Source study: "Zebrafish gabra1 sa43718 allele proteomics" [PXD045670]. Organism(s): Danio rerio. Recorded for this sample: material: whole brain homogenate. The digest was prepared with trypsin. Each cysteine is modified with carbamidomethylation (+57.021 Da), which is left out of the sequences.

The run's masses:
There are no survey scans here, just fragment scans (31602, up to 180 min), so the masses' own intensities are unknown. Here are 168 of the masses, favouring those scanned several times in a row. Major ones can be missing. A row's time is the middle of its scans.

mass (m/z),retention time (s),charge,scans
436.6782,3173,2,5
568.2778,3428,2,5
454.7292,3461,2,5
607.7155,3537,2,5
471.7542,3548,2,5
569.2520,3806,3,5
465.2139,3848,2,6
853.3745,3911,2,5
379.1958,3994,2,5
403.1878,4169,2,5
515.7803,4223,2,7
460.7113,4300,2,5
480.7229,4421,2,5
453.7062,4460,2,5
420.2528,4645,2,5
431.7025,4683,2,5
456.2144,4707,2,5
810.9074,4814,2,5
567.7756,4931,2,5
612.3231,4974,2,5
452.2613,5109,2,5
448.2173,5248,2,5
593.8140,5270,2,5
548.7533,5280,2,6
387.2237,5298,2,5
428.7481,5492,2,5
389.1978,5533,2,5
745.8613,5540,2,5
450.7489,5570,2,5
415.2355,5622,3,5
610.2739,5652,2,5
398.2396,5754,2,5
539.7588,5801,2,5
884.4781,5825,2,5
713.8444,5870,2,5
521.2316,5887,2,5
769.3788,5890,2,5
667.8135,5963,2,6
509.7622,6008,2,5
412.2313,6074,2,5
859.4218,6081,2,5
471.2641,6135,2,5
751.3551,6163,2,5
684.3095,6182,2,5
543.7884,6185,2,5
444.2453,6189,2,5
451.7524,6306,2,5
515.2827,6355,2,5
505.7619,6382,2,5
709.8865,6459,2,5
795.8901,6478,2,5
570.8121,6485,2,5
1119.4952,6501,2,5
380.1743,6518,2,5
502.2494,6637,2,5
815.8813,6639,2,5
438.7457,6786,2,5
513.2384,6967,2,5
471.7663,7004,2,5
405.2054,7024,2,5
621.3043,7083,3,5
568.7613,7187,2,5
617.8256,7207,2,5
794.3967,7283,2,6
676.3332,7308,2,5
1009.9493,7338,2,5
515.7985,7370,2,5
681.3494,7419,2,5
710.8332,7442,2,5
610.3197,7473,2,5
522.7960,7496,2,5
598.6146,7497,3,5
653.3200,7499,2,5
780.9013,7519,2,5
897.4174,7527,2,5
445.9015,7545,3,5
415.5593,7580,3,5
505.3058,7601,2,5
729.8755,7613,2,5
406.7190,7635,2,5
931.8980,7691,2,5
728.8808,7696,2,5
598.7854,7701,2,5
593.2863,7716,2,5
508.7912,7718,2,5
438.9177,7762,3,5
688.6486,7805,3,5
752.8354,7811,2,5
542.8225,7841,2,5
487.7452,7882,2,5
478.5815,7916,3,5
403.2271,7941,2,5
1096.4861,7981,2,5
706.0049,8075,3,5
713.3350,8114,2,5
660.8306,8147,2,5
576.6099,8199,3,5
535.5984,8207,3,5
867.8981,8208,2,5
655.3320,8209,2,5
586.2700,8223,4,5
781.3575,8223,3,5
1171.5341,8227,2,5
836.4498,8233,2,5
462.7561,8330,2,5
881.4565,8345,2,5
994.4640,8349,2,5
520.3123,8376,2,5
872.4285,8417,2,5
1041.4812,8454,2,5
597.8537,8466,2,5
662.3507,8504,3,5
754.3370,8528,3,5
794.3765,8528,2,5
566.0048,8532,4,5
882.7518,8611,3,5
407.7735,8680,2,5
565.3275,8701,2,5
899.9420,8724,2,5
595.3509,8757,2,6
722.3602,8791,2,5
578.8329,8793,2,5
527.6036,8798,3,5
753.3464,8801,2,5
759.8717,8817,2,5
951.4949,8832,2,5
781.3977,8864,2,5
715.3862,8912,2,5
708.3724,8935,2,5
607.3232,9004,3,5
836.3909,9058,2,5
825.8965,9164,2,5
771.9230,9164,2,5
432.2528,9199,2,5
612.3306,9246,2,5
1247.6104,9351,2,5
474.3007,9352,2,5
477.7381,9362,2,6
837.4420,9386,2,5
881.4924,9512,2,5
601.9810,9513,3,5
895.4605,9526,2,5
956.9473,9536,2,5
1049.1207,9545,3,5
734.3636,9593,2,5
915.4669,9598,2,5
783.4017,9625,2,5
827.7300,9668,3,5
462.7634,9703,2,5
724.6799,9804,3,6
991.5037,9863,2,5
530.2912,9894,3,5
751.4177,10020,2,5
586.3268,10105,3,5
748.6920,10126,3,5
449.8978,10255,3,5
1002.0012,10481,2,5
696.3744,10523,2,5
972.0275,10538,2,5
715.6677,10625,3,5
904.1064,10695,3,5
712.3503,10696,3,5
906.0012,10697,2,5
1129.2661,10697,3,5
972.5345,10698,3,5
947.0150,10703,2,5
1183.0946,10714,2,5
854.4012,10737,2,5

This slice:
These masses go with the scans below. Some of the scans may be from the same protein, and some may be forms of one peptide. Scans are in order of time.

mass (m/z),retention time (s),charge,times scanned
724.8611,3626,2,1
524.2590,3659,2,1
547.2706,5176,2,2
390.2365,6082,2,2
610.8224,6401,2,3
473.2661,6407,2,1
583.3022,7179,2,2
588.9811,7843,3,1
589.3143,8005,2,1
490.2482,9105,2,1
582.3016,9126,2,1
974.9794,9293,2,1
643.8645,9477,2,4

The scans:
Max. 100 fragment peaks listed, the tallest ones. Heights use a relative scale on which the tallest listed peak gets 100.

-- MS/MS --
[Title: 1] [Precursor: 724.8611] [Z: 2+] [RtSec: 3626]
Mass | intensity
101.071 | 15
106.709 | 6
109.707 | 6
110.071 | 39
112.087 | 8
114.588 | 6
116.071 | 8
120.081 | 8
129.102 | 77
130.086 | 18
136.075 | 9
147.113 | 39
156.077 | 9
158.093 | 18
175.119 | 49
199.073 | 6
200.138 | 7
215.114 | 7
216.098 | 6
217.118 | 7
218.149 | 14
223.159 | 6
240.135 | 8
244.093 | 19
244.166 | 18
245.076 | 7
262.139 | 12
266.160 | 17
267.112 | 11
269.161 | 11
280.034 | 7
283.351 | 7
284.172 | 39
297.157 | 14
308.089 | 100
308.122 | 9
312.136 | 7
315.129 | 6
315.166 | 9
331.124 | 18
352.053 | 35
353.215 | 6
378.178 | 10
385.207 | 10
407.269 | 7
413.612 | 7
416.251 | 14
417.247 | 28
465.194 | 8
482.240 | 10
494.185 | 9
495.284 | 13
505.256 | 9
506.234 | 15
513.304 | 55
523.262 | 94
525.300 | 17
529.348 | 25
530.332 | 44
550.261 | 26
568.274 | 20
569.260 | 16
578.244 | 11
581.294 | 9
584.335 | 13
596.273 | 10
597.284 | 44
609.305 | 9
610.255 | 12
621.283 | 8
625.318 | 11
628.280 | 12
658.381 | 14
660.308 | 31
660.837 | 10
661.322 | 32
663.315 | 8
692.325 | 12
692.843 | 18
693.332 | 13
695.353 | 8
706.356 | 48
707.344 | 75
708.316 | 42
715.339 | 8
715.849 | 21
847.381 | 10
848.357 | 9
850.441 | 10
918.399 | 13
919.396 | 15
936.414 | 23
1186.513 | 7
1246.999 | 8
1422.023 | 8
Top hit: EGGVQQHEAPPTAK
Certainty: high
Protein: WD repeat domain 47a (wdr47a, A0A8M1QV96)
What each peak is: 101.07 (imm Q) | 110.07 (imm H) | 129.10 (y1-H2O) | 130.09 (y1-NH3) | 147.11 (y1) | 200.14 (y2-H2O) | 216.10 (a3) | 218.15 (y2) | 244.09 (b3) | 416.25 (y4) | 495.28 (y5-H2O) | 513.30 (y5) | 584.34 (y6) | 715.85 (parent-H2O^2) | 847.38 (b8-H2O) | 848.36 (b8-NH3) | 850.44 (y8) | 918.40 (b9-H2O) | 919.40 (b9-NH3) | 936.41 (b9)

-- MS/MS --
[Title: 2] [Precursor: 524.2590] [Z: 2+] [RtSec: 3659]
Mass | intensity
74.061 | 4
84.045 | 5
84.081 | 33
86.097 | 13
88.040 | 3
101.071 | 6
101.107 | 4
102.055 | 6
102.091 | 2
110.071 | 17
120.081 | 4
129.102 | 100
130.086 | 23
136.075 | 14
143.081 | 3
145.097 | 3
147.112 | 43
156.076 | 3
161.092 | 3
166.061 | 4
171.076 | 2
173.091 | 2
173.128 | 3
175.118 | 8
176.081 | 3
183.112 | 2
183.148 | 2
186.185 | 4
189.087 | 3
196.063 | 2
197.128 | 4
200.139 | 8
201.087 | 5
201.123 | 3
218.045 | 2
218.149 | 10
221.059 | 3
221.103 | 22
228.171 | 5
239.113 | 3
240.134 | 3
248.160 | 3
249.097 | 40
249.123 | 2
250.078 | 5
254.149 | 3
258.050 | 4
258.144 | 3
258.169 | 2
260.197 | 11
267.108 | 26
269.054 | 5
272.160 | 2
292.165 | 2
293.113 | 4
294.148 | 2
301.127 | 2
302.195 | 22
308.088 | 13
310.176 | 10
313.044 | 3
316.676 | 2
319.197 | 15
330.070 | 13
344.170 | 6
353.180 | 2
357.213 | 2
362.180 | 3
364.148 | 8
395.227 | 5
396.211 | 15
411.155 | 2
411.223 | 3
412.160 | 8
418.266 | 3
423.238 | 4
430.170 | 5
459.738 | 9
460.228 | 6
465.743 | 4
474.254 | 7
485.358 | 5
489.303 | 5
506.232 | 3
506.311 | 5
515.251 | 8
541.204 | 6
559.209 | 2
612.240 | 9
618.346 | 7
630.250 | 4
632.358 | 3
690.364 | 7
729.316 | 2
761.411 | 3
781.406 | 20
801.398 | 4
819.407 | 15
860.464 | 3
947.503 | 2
Top hit: EHYEAVTAK
Certainty: high
Protein: Keratin, type 1, gene 19d (krt1-19d, Q1LXK0) (or a close relative)
What each peak is: 74.06 (imm T) | 84.05 (imm E-H2O) | 84.08 (imm K-NH3) | 101.11 (imm K) | 102.06 (a1) | 110.07 (imm H) | 129.10 (y1-H2O) | 130.09 (y1-NH3) | 136.08 (imm Y) | 147.11 (y1) | 200.14 (y2-H2O) | 201.12 (y2-NH3) | 218.15 (y2) | 239.11 (a2) | 249.10 (b2-H2O) | 254.15 (internal AVT-H2O) | 267.11 (b2) | 272.16 (internal AVT) | 319.20 (y3) | 364.15 (internal YEA) | 412.16 (b3-H2O) | 418.27 (y4) | 430.17 (b3) | 459.74 (y8^2) | 489.30 (y5) | 515.25 (parent-H2O^2) | 541.20 (b4-H2O) | 559.21 (b4) | 612.24 (b5-H2O) | 618.35 (y6) | 630.25 (b5) | 729.32 (b6) | 781.41 (y7)

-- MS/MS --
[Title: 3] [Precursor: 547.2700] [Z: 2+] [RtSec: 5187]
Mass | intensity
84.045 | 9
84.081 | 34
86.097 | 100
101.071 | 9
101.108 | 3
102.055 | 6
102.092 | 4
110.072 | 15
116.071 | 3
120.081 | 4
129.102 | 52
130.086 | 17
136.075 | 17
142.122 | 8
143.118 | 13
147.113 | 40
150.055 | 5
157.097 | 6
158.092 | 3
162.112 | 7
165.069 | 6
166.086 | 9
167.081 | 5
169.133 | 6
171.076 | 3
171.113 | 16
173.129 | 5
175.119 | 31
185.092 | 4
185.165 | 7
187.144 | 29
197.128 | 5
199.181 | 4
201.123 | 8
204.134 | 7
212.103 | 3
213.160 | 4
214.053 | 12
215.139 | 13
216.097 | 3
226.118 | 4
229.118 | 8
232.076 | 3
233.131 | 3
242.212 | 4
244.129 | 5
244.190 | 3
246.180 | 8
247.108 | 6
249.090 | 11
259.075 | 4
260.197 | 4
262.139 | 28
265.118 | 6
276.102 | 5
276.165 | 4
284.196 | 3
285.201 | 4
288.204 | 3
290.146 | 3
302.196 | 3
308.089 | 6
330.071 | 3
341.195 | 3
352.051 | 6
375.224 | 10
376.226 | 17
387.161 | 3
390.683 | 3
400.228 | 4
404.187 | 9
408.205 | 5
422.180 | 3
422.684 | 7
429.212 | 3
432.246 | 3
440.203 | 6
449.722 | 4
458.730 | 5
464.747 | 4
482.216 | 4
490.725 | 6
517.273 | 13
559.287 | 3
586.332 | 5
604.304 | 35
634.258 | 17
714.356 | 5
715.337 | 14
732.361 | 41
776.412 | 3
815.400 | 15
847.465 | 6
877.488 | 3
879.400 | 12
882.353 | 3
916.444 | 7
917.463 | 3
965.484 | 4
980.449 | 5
Top hit: ITM(ox)QSLNDR
Certainty: high
Protein: Keratin, type 1, gene 19d (krt1-19d, Q1LXK0) (or a close relative)
What each peak is: 84.05 (imm Q-NH3) | 86.10 (imm L/I) | 101.07 (imm Q) | 158.09 (y1-NH3) | 175.12 (y1) | 187.14 (a2) | 197.13 (b2-H2O) | 215.14 (b2) | 290.15 (y2) | 387.16 (y3-NH3) | 404.19 (y3) | 408.21 (y7-CH4SO^2) | 440.20 (y7^2) | 458.73 (y8-CH4SO^2) | 482.22 (y8-NH3^2) | 490.73 (y8^2) | 517.27 (y4) | 604.30 (y5) | 714.36 (y6-H2O) | 715.34 (y6-NH3) | 732.36 (y6) | 815.40 (y7-CH4SO) | 879.40 (y7) | 916.44 (y8-CH4SO) | 980.45 (y8)

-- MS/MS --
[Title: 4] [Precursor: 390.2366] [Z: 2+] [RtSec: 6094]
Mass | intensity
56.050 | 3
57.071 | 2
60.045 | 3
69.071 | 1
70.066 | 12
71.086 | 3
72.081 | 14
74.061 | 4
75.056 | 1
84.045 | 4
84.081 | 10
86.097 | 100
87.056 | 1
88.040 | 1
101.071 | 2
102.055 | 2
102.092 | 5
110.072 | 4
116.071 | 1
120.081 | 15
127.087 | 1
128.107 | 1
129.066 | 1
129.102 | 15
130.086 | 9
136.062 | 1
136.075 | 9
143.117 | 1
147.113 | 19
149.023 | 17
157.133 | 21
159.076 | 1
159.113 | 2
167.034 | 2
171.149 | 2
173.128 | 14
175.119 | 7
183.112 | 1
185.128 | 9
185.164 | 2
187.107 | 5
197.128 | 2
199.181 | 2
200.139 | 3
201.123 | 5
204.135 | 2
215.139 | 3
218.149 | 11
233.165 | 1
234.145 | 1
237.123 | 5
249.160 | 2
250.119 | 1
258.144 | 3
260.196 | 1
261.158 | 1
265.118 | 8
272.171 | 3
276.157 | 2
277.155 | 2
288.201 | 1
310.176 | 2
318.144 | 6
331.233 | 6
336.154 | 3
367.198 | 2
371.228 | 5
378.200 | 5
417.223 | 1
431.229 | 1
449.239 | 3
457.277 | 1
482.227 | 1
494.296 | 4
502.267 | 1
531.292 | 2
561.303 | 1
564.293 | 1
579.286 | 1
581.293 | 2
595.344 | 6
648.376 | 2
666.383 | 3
Top hit: LATYLAK
Certainty: high
Protein: Keratin, type 1, gene 19d (krt1-19d, Q1LXK0) (or a close relative)
What each peak is: 74.06 (imm T) | 84.08 (imm K-NH3) | 86.10 (imm L/I) | 129.10 (y1-H2O) | 130.09 (y1-NH3) | 136.08 (imm Y) | 147.11 (y1) | 157.13 (a2) | 185.13 (b2) | 200.14 (y2-H2O) | 201.12 (y2-NH3) | 218.15 (y2) | 237.12 (internal TY-CO) | 249.16 (internal YL-CO) | 265.12 (internal TY) | 277.16 (internal YL) | 318.14 (internal ATY-H2O) | 331.23 (y3) | 336.15 (internal ATY) | 378.20 (internal TYL) | 431.23 (b4-H2O) | 449.24 (b4) | 494.30 (y4) | 595.34 (y5) | 648.38 (y6-H2O) | 666.38 (y6)

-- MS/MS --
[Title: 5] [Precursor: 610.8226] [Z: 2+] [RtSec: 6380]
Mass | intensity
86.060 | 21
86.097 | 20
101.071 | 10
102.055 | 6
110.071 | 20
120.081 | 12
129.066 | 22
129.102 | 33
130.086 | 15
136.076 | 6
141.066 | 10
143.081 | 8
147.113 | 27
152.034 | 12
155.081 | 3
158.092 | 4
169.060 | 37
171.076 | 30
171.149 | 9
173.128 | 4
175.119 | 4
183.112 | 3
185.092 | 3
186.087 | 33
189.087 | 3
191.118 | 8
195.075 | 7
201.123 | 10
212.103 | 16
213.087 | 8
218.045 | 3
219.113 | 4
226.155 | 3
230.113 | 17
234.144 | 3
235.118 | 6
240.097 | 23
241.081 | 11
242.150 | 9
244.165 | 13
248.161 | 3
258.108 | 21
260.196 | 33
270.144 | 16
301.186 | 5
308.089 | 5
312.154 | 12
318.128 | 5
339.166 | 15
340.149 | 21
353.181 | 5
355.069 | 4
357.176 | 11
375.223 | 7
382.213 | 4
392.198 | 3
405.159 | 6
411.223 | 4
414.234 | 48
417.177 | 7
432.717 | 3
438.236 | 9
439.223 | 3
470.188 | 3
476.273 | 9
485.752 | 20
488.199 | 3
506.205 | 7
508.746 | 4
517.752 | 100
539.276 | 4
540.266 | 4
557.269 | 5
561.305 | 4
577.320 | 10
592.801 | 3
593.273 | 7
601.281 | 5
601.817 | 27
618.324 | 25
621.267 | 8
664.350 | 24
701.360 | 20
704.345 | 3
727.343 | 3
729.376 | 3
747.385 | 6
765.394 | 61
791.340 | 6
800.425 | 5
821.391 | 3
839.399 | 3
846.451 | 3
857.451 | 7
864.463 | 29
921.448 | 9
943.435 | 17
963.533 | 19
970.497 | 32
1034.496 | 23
Top hit: QEVVTSTTDLK
Certainty: high
Protein: Keratin, type 1, gene 19d (krt1-19d, Q1LXK0) (or a close relative)
What each peak is: 86.10 (imm L/I) | 101.07 (a1) | 102.06 (imm E) | 129.10 (y1-H2O) | 130.09 (y1-NH3) | 147.11 (y1) | 230.11 (a2) | 240.10 (b2-H2O) | 241.08 (b2-NH3) | 258.11 (b2) | 260.20 (y2) | 318.13 (internal TTD) | 339.17 (b3-H2O) | 340.15 (b3-NH3) | 357.18 (b3) | 375.22 (y3) | 405.16 (internal STTD) | 438.24 (b4-H2O) | 476.27 (y4) | 539.28 (b5-H2O) | 540.27 (b5-NH3) | 577.32 (y5) | 601.82 (parent-H2O^2) | 664.35 (y6) | 747.39 (y7-H2O) | 765.39 (y7) | 846.45 (y8-H2O) | 864.46 (y8) | 943.44 (b9-H2O) | 963.53 (y9)

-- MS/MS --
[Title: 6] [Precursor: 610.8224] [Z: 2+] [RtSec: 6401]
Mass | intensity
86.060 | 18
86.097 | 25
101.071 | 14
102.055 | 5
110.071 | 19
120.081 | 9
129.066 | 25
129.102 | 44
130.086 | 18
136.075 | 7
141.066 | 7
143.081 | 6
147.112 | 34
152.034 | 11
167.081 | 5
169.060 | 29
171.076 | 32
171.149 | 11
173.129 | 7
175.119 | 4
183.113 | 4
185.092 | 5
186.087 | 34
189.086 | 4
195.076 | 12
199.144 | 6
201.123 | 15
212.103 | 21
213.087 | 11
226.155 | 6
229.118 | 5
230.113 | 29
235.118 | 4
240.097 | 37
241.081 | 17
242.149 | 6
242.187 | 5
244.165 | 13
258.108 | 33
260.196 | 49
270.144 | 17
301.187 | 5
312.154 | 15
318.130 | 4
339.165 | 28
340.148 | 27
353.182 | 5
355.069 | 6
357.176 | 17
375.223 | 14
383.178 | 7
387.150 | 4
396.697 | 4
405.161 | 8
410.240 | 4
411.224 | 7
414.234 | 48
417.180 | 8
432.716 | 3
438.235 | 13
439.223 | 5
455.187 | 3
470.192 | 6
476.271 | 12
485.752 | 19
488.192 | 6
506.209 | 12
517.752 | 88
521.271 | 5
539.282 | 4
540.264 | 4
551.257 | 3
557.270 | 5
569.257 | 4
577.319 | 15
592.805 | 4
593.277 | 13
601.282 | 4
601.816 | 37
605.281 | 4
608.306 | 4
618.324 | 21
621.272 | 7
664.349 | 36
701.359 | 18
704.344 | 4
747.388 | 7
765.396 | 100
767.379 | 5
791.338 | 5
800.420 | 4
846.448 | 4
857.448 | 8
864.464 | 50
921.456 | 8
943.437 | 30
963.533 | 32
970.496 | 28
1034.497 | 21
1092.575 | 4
The same precursor as scan 5 and at about the same time. Recurring here: that scan's y2, y3, y4, y5, y6, y7, y8 and y9.
Top hit: QEVVTSTTDLK
Certainty: high
Protein: Keratin, type 1, gene 19d (krt1-19d, Q1LXK0) (or a close relative)
What each peak is: 86.10 (imm L/I) | 101.07 (a1) | 102.06 (imm E) | 129.10 (y1-H2O) | 130.09 (y1-NH3) | 147.11 (y1) | 171.08 (internal TS-H2O) | 171.15 (internal VV-CO) | 173.13 (internal VT-CO) | 183.11 (internal VT-H2O) | 189.09 (internal TS) | 199.14 (internal VV) | 201.12 (internal VT) | 229.12 (internal EV) | 230.11 (a2) | 240.10 (b2-H2O) | 241.08 (b2-NH3) | 242.19 (y2-H2O) | 258.11 (b2) | 260.20 (y2) | 318.13 (internal TTD) | 339.17 (b3-H2O) | 340.15 (b3-NH3) | 357.18 (b3) | 375.22 (y3) | 405.16 (internal STTD) | 438.24 (b4-H2O) | 476.27 (y4) | 539.28 (b5-H2O) | 540.26 (b5-NH3) | 577.32 (y5) | 601.82 (parent-H2O^2) | 664.35 (y6) | 747.39 (y7-H2O) | 765.40 (y7) | 846.45 (y8-H2O) | 864.46 (y8) | 943.44 (b9-H2O) | 963.53 (y9) | 1092.58 (y10)

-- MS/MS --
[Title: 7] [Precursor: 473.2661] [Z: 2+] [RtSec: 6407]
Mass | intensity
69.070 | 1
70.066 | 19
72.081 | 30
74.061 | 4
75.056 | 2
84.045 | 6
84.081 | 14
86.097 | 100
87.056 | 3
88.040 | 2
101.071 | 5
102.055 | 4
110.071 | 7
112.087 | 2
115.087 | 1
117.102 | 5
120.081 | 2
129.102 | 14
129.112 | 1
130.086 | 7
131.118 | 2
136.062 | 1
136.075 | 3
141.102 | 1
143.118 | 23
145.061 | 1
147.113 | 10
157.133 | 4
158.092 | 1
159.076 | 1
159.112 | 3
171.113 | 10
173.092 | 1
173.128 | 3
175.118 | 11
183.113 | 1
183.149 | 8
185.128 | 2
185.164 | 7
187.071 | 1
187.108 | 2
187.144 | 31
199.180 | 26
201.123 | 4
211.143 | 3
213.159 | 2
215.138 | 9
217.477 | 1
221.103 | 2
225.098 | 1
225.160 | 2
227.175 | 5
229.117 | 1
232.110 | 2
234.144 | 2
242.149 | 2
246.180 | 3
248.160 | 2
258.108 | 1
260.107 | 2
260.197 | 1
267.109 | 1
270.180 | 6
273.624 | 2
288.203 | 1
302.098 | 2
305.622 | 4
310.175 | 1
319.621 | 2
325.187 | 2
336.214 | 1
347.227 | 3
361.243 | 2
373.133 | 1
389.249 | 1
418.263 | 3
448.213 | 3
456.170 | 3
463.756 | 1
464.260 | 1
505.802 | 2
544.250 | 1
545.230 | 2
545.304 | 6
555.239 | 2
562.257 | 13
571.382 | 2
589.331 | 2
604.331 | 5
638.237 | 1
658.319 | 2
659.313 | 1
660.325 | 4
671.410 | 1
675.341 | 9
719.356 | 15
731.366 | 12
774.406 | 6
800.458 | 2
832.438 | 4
Top hit: LLDGEATVK
Certainty: high
Protein: Keratin, type 1, gene 19d (krt1-19d, Q1LXK0) (or a close relative)
What each peak is: 72.08 (imm V) | 74.06 (imm T) | 84.05 (imm E-H2O) | 84.08 (imm K-NH3) | 86.10 (imm L/I) | 88.04 (imm D) | 102.06 (imm E) | 129.10 (y1-H2O) | 130.09 (y1-NH3) | 147.11 (y1) | 199.18 (a2) | 201.12 (y4-NH3^2) | 227.18 (b2) | 246.18 (y2) | 258.11 (internal GEA) | 302.10 (internal DGE) | 347.23 (y3) | 373.13 (internal DGEA) | 418.26 (y4) | 464.26 (parent-H2O^2) | 604.33 (y6) | 719.36 (y7) | 832.44 (y8)
Apparently also in the isolation window: GIVINTGDR (2+, m/z 472.76): 171.11 (b2) | 175.12 (y1) | 270.18 (b3) | 448.21 (y4) | 562.26 (y5) | 675.34 (y6) | 774.41 (y7)

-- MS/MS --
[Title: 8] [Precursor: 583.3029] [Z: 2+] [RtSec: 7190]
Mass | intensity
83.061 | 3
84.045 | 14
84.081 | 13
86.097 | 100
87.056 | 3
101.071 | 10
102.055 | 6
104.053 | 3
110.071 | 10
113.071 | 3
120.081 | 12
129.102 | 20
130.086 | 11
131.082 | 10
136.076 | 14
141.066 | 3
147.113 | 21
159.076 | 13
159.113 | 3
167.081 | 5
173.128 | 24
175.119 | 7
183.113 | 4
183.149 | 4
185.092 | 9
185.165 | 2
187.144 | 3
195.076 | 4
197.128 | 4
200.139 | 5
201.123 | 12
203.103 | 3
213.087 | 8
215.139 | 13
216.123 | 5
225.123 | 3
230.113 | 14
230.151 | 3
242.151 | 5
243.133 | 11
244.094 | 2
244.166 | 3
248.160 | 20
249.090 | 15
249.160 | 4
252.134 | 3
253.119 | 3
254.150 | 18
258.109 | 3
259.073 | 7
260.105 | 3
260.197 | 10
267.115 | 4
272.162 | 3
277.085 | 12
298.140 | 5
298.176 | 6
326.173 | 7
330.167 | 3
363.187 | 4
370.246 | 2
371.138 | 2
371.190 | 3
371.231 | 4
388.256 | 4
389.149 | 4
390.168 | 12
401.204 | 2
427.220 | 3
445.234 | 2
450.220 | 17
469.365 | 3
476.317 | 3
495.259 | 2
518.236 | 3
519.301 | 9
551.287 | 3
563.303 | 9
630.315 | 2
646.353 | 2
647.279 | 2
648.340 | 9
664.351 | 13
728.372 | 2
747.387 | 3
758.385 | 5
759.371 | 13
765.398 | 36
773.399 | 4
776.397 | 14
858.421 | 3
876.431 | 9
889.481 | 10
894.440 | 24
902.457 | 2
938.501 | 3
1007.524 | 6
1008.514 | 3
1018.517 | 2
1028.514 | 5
Top hit: ASLETTLSDTK
Certainty: high
Protein: Keratin, type 1, gene 19d (krt1-19d, Q1LXK0) (or a close relative)
What each peak is: 84.05 (imm E-H2O) | 84.08 (imm K-NH3) | 86.10 (imm L/I) | 102.06 (imm E) | 129.10 (y1-H2O) | 130.09 (y1-NH3) | 131.08 (a2) | 141.07 (b2-H2O) | 147.11 (y1) | 159.08 (b2) | 173.13 (internal SL-CO) | 183.11 (internal SL-H2O) | 185.09 (internal TT-H2O) | 187.14 (internal TL-CO) | 197.13 (internal TL-H2O) | 201.12 (internal SL) | 203.10 (internal TT) | 215.14 (internal TL) | 225.12 (internal LE-H2O) | 230.15 (y2-H2O) | 243.13 (internal LE) | 244.17 (a3) | 248.16 (y2) | 254.15 (b3-H2O) | 272.16 (b3) | 330.17 (internal SLE) | 363.19 (y3) | 401.20 (b4) | 450.22 (y4) | 495.26 (y9-H2O^2) | 563.30 (y5) | 664.35 (y6) | 747.39 (y7-H2O) | 765.40 (y7) | 876.43 (y8-H2O) | 894.44 (y8) | 1007.52 (y9)
Apparently also in the isolation window: M(ox)EIQEMQLK (2+, m/z 583.28): 260.20 (y2) | 277.09 (b2) | 388.26 (y3) | 390.17 (b3) | 648.34 (y5) | 776.40 (y6) | 889.48 (y7) | 1018.52 (y8)

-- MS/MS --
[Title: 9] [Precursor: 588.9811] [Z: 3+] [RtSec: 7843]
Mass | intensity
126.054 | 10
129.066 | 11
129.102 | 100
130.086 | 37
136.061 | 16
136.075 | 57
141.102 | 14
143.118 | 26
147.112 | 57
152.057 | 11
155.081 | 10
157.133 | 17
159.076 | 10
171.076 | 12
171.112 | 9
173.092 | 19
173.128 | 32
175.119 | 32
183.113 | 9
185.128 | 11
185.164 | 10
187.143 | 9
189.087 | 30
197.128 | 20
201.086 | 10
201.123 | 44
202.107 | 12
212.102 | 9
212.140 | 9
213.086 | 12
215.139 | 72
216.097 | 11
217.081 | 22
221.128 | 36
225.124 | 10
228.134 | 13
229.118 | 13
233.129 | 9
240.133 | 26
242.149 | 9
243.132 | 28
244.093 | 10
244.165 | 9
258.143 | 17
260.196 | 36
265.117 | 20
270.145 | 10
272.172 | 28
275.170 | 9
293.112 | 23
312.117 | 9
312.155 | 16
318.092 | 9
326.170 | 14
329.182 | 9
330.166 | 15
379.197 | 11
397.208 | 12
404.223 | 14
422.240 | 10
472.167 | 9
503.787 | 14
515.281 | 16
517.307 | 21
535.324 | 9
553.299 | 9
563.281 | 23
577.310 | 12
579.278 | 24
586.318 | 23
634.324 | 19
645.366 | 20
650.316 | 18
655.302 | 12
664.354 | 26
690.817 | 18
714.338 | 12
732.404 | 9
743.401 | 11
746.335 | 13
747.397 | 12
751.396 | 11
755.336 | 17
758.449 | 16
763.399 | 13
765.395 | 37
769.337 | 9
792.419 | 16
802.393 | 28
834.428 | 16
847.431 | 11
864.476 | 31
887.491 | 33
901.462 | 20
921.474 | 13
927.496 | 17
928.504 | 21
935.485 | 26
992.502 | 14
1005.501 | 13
Against scan 5, this peptide measures about 544.29 Da heavier. Shared peaks include that scan's y1, y2, y5, y6, y7 and y8. Moved by the same mass: that scan's b2 to 802.39 (b7 here), b3 to 901.46 (b8 here).
Top hit: SESLKQEVVTSTTDLK
Certainty: high
Protein: Keratin, type 1, gene 19d (krt1-19d, Q1LXK0) (or a close relative)
What each peak is: 129.10 (y1-H2O) | 130.09 (y1-NH3) | 147.11 (y1) | 189.09 (a2) | 217.08 (b2) | 260.20 (y2) | 577.31 (y5) | 664.35 (y6) | 747.40 (y7-H2O) | 765.40 (y7) | 802.39 (b7) | 847.43 (y8-NH3) | 864.48 (y8) | 901.46 (b8)

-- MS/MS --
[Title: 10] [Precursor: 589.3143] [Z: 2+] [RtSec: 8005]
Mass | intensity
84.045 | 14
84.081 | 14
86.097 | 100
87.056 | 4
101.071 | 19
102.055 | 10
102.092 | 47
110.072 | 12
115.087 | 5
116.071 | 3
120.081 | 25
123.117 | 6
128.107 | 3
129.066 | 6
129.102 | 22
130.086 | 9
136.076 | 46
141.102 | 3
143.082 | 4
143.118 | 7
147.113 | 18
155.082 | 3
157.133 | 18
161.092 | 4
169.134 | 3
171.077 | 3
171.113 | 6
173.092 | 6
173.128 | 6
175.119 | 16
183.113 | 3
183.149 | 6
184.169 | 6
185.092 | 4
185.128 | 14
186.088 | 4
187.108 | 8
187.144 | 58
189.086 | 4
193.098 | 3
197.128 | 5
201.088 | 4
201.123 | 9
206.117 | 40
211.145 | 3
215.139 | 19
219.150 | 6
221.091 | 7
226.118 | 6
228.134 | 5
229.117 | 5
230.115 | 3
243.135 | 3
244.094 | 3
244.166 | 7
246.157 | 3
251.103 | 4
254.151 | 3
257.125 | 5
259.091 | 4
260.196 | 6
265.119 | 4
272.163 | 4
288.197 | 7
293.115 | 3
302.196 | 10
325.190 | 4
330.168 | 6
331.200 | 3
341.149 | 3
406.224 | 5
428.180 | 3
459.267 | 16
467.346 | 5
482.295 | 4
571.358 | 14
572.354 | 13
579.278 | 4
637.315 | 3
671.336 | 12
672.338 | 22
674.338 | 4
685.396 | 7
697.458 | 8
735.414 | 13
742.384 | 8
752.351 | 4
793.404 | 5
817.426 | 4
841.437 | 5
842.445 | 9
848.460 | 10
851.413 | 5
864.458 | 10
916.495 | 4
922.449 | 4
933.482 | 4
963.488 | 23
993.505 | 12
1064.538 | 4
Top hit: LAEEYIANVR
Certainty: high
Protein: Inhibitor of growth protein (ing5a, A5WVS7)
What each peak is: 84.05 (imm E-H2O) | 86.10 (imm L/I) | 87.06 (imm N) | 102.06 (imm E) | 136.08 (imm Y) | 157.13 (a2) | 175.12 (y1) | 185.13 (b2) | 459.27 (y4) | 572.35 (y5) | 735.41 (y6) | 864.46 (y7) | 993.51 (y8) | 1064.54 (y9)
Apparently also in the isolation window: AGQAVDDFIDK (2+, m/z 589.79): 129.07 (b2) | 147.11 (y1) | 257.13 (b3) | 637.32 (y5) | 752.35 (y6) | 851.41 (y7) | 922.45 (y8)

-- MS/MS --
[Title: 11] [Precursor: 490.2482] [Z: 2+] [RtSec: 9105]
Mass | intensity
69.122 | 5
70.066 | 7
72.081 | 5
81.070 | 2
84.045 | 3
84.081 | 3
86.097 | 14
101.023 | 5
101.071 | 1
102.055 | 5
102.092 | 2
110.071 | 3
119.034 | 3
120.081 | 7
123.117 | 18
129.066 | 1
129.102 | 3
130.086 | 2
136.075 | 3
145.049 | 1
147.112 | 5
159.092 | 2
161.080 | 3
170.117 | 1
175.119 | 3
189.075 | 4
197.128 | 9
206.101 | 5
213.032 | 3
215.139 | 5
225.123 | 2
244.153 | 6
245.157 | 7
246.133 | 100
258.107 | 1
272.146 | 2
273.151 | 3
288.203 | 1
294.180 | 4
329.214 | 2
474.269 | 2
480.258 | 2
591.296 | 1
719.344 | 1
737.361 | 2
Top hit: ELEQWFK
Certainty: high
Protein: Keratin, type 1, gene 19d (krt1-19d, Q1LXK0) (or a close relative)
What each peak is: 84.05 (imm E-H2O) | 84.08 (imm K-NH3) | 86.10 (imm L/I) | 101.07 (imm Q) | 102.06 (a1) | 120.08 (imm F) | 129.10 (y1-H2O) | 130.09 (y1-NH3) | 147.11 (y1) | 159.09 (imm W) | 215.14 (a2) | 225.12 (b2-H2O) | 294.18 (y2) | 480.26 (y3) | 591.30 (y4-NH3) | 719.34 (y5-H2O) | 737.36 (y5)

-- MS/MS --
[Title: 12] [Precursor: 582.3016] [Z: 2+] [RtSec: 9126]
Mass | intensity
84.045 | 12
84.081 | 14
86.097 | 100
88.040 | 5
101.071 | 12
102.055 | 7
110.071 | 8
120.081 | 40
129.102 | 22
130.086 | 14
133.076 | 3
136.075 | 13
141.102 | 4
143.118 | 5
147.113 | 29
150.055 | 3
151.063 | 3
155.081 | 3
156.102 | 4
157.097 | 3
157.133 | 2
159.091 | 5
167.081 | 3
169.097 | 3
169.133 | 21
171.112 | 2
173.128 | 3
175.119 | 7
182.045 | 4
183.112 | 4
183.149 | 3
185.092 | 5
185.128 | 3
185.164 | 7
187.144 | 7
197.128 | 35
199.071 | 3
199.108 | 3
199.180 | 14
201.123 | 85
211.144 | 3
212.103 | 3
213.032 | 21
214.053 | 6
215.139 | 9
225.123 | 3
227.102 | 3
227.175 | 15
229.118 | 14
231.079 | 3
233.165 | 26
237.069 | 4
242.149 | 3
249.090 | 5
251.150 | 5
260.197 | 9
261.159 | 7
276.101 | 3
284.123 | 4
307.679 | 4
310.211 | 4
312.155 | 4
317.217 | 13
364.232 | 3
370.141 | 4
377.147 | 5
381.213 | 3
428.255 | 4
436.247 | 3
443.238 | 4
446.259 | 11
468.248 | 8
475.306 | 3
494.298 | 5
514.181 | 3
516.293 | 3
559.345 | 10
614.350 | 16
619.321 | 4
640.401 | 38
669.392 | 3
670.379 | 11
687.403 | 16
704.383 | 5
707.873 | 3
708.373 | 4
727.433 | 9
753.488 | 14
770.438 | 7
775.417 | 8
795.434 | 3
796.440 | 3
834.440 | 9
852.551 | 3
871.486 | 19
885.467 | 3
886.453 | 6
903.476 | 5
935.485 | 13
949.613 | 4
Top hit: DITM(ox)QIEGLK
Certainty: high
Protein: Keratin, type 1, gene 19d (krt1-19d, Q1LXK0) (or a close relative)
What each peak is: 84.05 (imm E-H2O) | 84.08 (imm K-NH3) | 86.10 (imm L/I) | 88.04 (a1) | 101.07 (imm Q) | 102.06 (imm E) | 129.10 (y1-H2O) | 130.09 (y1-NH3) | 147.11 (y1) | 201.12 (a2) | 229.12 (b2) | 260.20 (y2) | 312.16 (b3-H2O) | 317.22 (y3) | 377.15 (internal TM(ox)Q) | 436.25 (y8-CH4SO^2) | 446.26 (y4) | 468.25 (y8^2) | 559.35 (y5) | 669.39 (y6-H2O) | 670.38 (y6-NH3) | 687.40 (y6) | 770.44 (y7-CH4SO) | 834.44 (y7) | 871.49 (y8-CH4SO) | 935.49 (y8)
Apparently also in the isolation window: ITPVIPPSVIK (2+, m/z 582.37): 215.14 (b2) | 640.40 (y6) | 753.49 (y7) | 852.55 (y8) | 949.61 (y9)

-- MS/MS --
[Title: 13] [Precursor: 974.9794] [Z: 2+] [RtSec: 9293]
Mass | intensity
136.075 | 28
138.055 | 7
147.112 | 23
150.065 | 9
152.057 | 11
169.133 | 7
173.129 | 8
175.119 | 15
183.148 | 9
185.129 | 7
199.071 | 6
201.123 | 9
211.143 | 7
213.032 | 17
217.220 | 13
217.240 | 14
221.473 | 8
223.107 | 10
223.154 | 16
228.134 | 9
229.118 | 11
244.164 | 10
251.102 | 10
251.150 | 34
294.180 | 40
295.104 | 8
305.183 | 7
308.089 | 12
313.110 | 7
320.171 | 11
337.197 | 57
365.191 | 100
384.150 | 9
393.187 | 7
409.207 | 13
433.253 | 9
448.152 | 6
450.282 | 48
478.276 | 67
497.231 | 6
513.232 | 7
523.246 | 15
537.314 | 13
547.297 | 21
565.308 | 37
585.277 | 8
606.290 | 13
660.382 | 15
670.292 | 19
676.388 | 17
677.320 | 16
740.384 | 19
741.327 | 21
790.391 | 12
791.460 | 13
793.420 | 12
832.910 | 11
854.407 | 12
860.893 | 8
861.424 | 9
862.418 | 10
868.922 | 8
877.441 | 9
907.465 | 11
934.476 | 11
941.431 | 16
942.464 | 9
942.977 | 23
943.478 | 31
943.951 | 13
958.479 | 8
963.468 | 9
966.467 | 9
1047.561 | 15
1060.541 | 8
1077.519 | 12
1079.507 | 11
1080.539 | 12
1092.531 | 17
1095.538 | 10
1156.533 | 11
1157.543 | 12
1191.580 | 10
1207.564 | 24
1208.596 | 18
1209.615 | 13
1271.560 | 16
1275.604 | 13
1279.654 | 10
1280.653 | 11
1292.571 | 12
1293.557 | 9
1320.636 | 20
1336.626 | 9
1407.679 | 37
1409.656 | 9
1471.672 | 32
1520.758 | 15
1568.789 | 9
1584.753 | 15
Top hit: GGLHLSIDNTSLAM(ox)NDFK
Certainty: high
Protein: Keratin, type 1, gene 19d (krt1-19d, Q1LXK0) (or a close relative)
What each peak is: 147.11 (y1) | 228.13 (b3) | 294.18 (y2) | 337.20 (a4) | 365.19 (b4) | 409.21 (y3) | 448.15 (internal AM(ox)ND) | 450.28 (a5) | 478.28 (b5) | 513.23 (y9-NH3^2) | 523.25 (y4) | 537.31 (a6) | 547.30 (b6-H2O) | 565.31 (b6) | 606.29 (y5-CH4SO) | 660.38 (b7-H2O) | 670.29 (y5) | 677.32 (y6-CH4SO) | 741.33 (y6) | 793.42 (b8) | 854.41 (y7) | 861.42 (y15^2) | 877.44 (y8-CH4SO) | 907.47 (b9) | 941.43 (y8) | 942.98 (parent-CH4SO^2) | 943.48 (parent-CH4SO^2+i) | 966.47 (parent-NH3^2) | 1077.52 (b11-H2O) | 1092.53 (y10-CH4SO) | 1095.54 (b11) | 1156.53 (y10) | 1157.54 (y10+i) | 1191.58 (b12-NH3) | 1207.56 (y11-CH4SO) | 1271.56 (y11) | 1279.65 (b13) | 1280.65 (b13+i) | 1320.64 (y12-CH4SO) | 1407.68 (y13-CH4SO) | 1409.66 (b14-NH3) | 1471.67 (y13) | 1520.76 (y14-CH4SO) | 1584.75 (y14)

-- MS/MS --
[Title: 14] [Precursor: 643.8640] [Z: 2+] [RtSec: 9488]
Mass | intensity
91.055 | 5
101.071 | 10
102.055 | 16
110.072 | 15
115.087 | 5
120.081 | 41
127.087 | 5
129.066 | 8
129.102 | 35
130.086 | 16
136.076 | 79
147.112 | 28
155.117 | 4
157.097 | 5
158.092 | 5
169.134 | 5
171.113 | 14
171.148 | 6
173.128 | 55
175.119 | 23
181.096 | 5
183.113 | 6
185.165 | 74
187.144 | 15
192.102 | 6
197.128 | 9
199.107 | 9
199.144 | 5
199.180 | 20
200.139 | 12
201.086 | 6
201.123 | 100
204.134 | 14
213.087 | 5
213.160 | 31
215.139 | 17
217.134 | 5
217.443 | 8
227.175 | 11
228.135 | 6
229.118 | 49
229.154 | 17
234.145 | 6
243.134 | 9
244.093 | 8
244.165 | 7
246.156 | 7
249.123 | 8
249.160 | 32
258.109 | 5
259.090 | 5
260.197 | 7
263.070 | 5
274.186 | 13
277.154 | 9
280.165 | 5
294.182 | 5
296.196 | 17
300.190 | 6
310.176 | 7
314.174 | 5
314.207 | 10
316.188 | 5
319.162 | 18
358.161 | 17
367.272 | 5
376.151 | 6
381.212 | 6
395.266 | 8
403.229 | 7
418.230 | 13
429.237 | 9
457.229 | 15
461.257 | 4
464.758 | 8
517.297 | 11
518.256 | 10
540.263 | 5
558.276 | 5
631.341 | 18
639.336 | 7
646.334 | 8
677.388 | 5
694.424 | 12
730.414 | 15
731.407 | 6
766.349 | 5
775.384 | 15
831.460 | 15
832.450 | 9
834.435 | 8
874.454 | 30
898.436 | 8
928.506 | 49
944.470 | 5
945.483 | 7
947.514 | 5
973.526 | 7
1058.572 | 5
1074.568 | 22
Top hit: VITVVEEVVDGK
Certainty: high
Protein: Keratin, type 1, gene 19d (krt1-19d, Q1LXK0) (or a close relative)
What each peak is: 102.06 (imm E) | 129.10 (y1-H2O) | 130.09 (y1-NH3) | 147.11 (y1) | 185.17 (a2) | 204.13 (y2) | 213.16 (b2) | 296.20 (b3-H2O) | 300.19 (internal TVV) | 314.17 (internal VVD) | 314.21 (b3) | 319.16 (y3) | 358.16 (internal VEE) | 395.27 (b4-H2O) | 418.23 (y4) | 429.24 (internal TVVE) | 457.23 (internal VVEE) | 517.30 (y5) | 646.33 (y6) | 775.38 (y7) | 874.45 (y8) | 973.53 (y9) | 1074.57 (y10)

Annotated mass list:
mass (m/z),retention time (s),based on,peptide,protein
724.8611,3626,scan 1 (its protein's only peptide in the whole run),EGGVQQHEAPPTAK,wdr47a (rests on one peptide)
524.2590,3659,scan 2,EHYEAVTAK,krt1-19d (or a close relative)
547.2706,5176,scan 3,ITM(ox)QSLNDR,krt1-19d (or a close relative)
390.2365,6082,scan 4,LATYLAK,krt1-19d (or a close relative)
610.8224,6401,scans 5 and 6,QEVVTSTTDLK,krt1-19d (or a close relative)
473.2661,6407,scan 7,LLDGEATVK,krt1-19d (or a close relative)
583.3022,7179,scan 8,ASLETTLSDTK,krt1-19d (or a close relative)
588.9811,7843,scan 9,SESLKQEVVTSTTDLK,krt1-19d (or a close relative)
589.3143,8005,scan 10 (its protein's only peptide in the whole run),LAEEYIANVR,ing5a (rests on one peptide)
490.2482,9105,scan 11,ELEQWFK,krt1-19d (or a close relative)
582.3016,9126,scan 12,DITM(ox)QIEGLK,krt1-19d (or a close relative)
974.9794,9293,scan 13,GGLHLSIDNTSLAM(ox)NDFK,krt1-19d (or a close relative)
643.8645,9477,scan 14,VITVVEEVVDGK,krt1-19d (or a close relative)

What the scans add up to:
- Scans 2, 3, 4, 5, 6, 7, 8, 9, 11, 12, 13 and 14: 11 peptides of Keratin, type 1, gene 19d (krt1-19d, Q1LXK0). These scans cover residues 75-90, 142-159, 192-201, 247-255, 259-265, 268-283, 311-321, 376-384 and 395-406 of its 423 residues.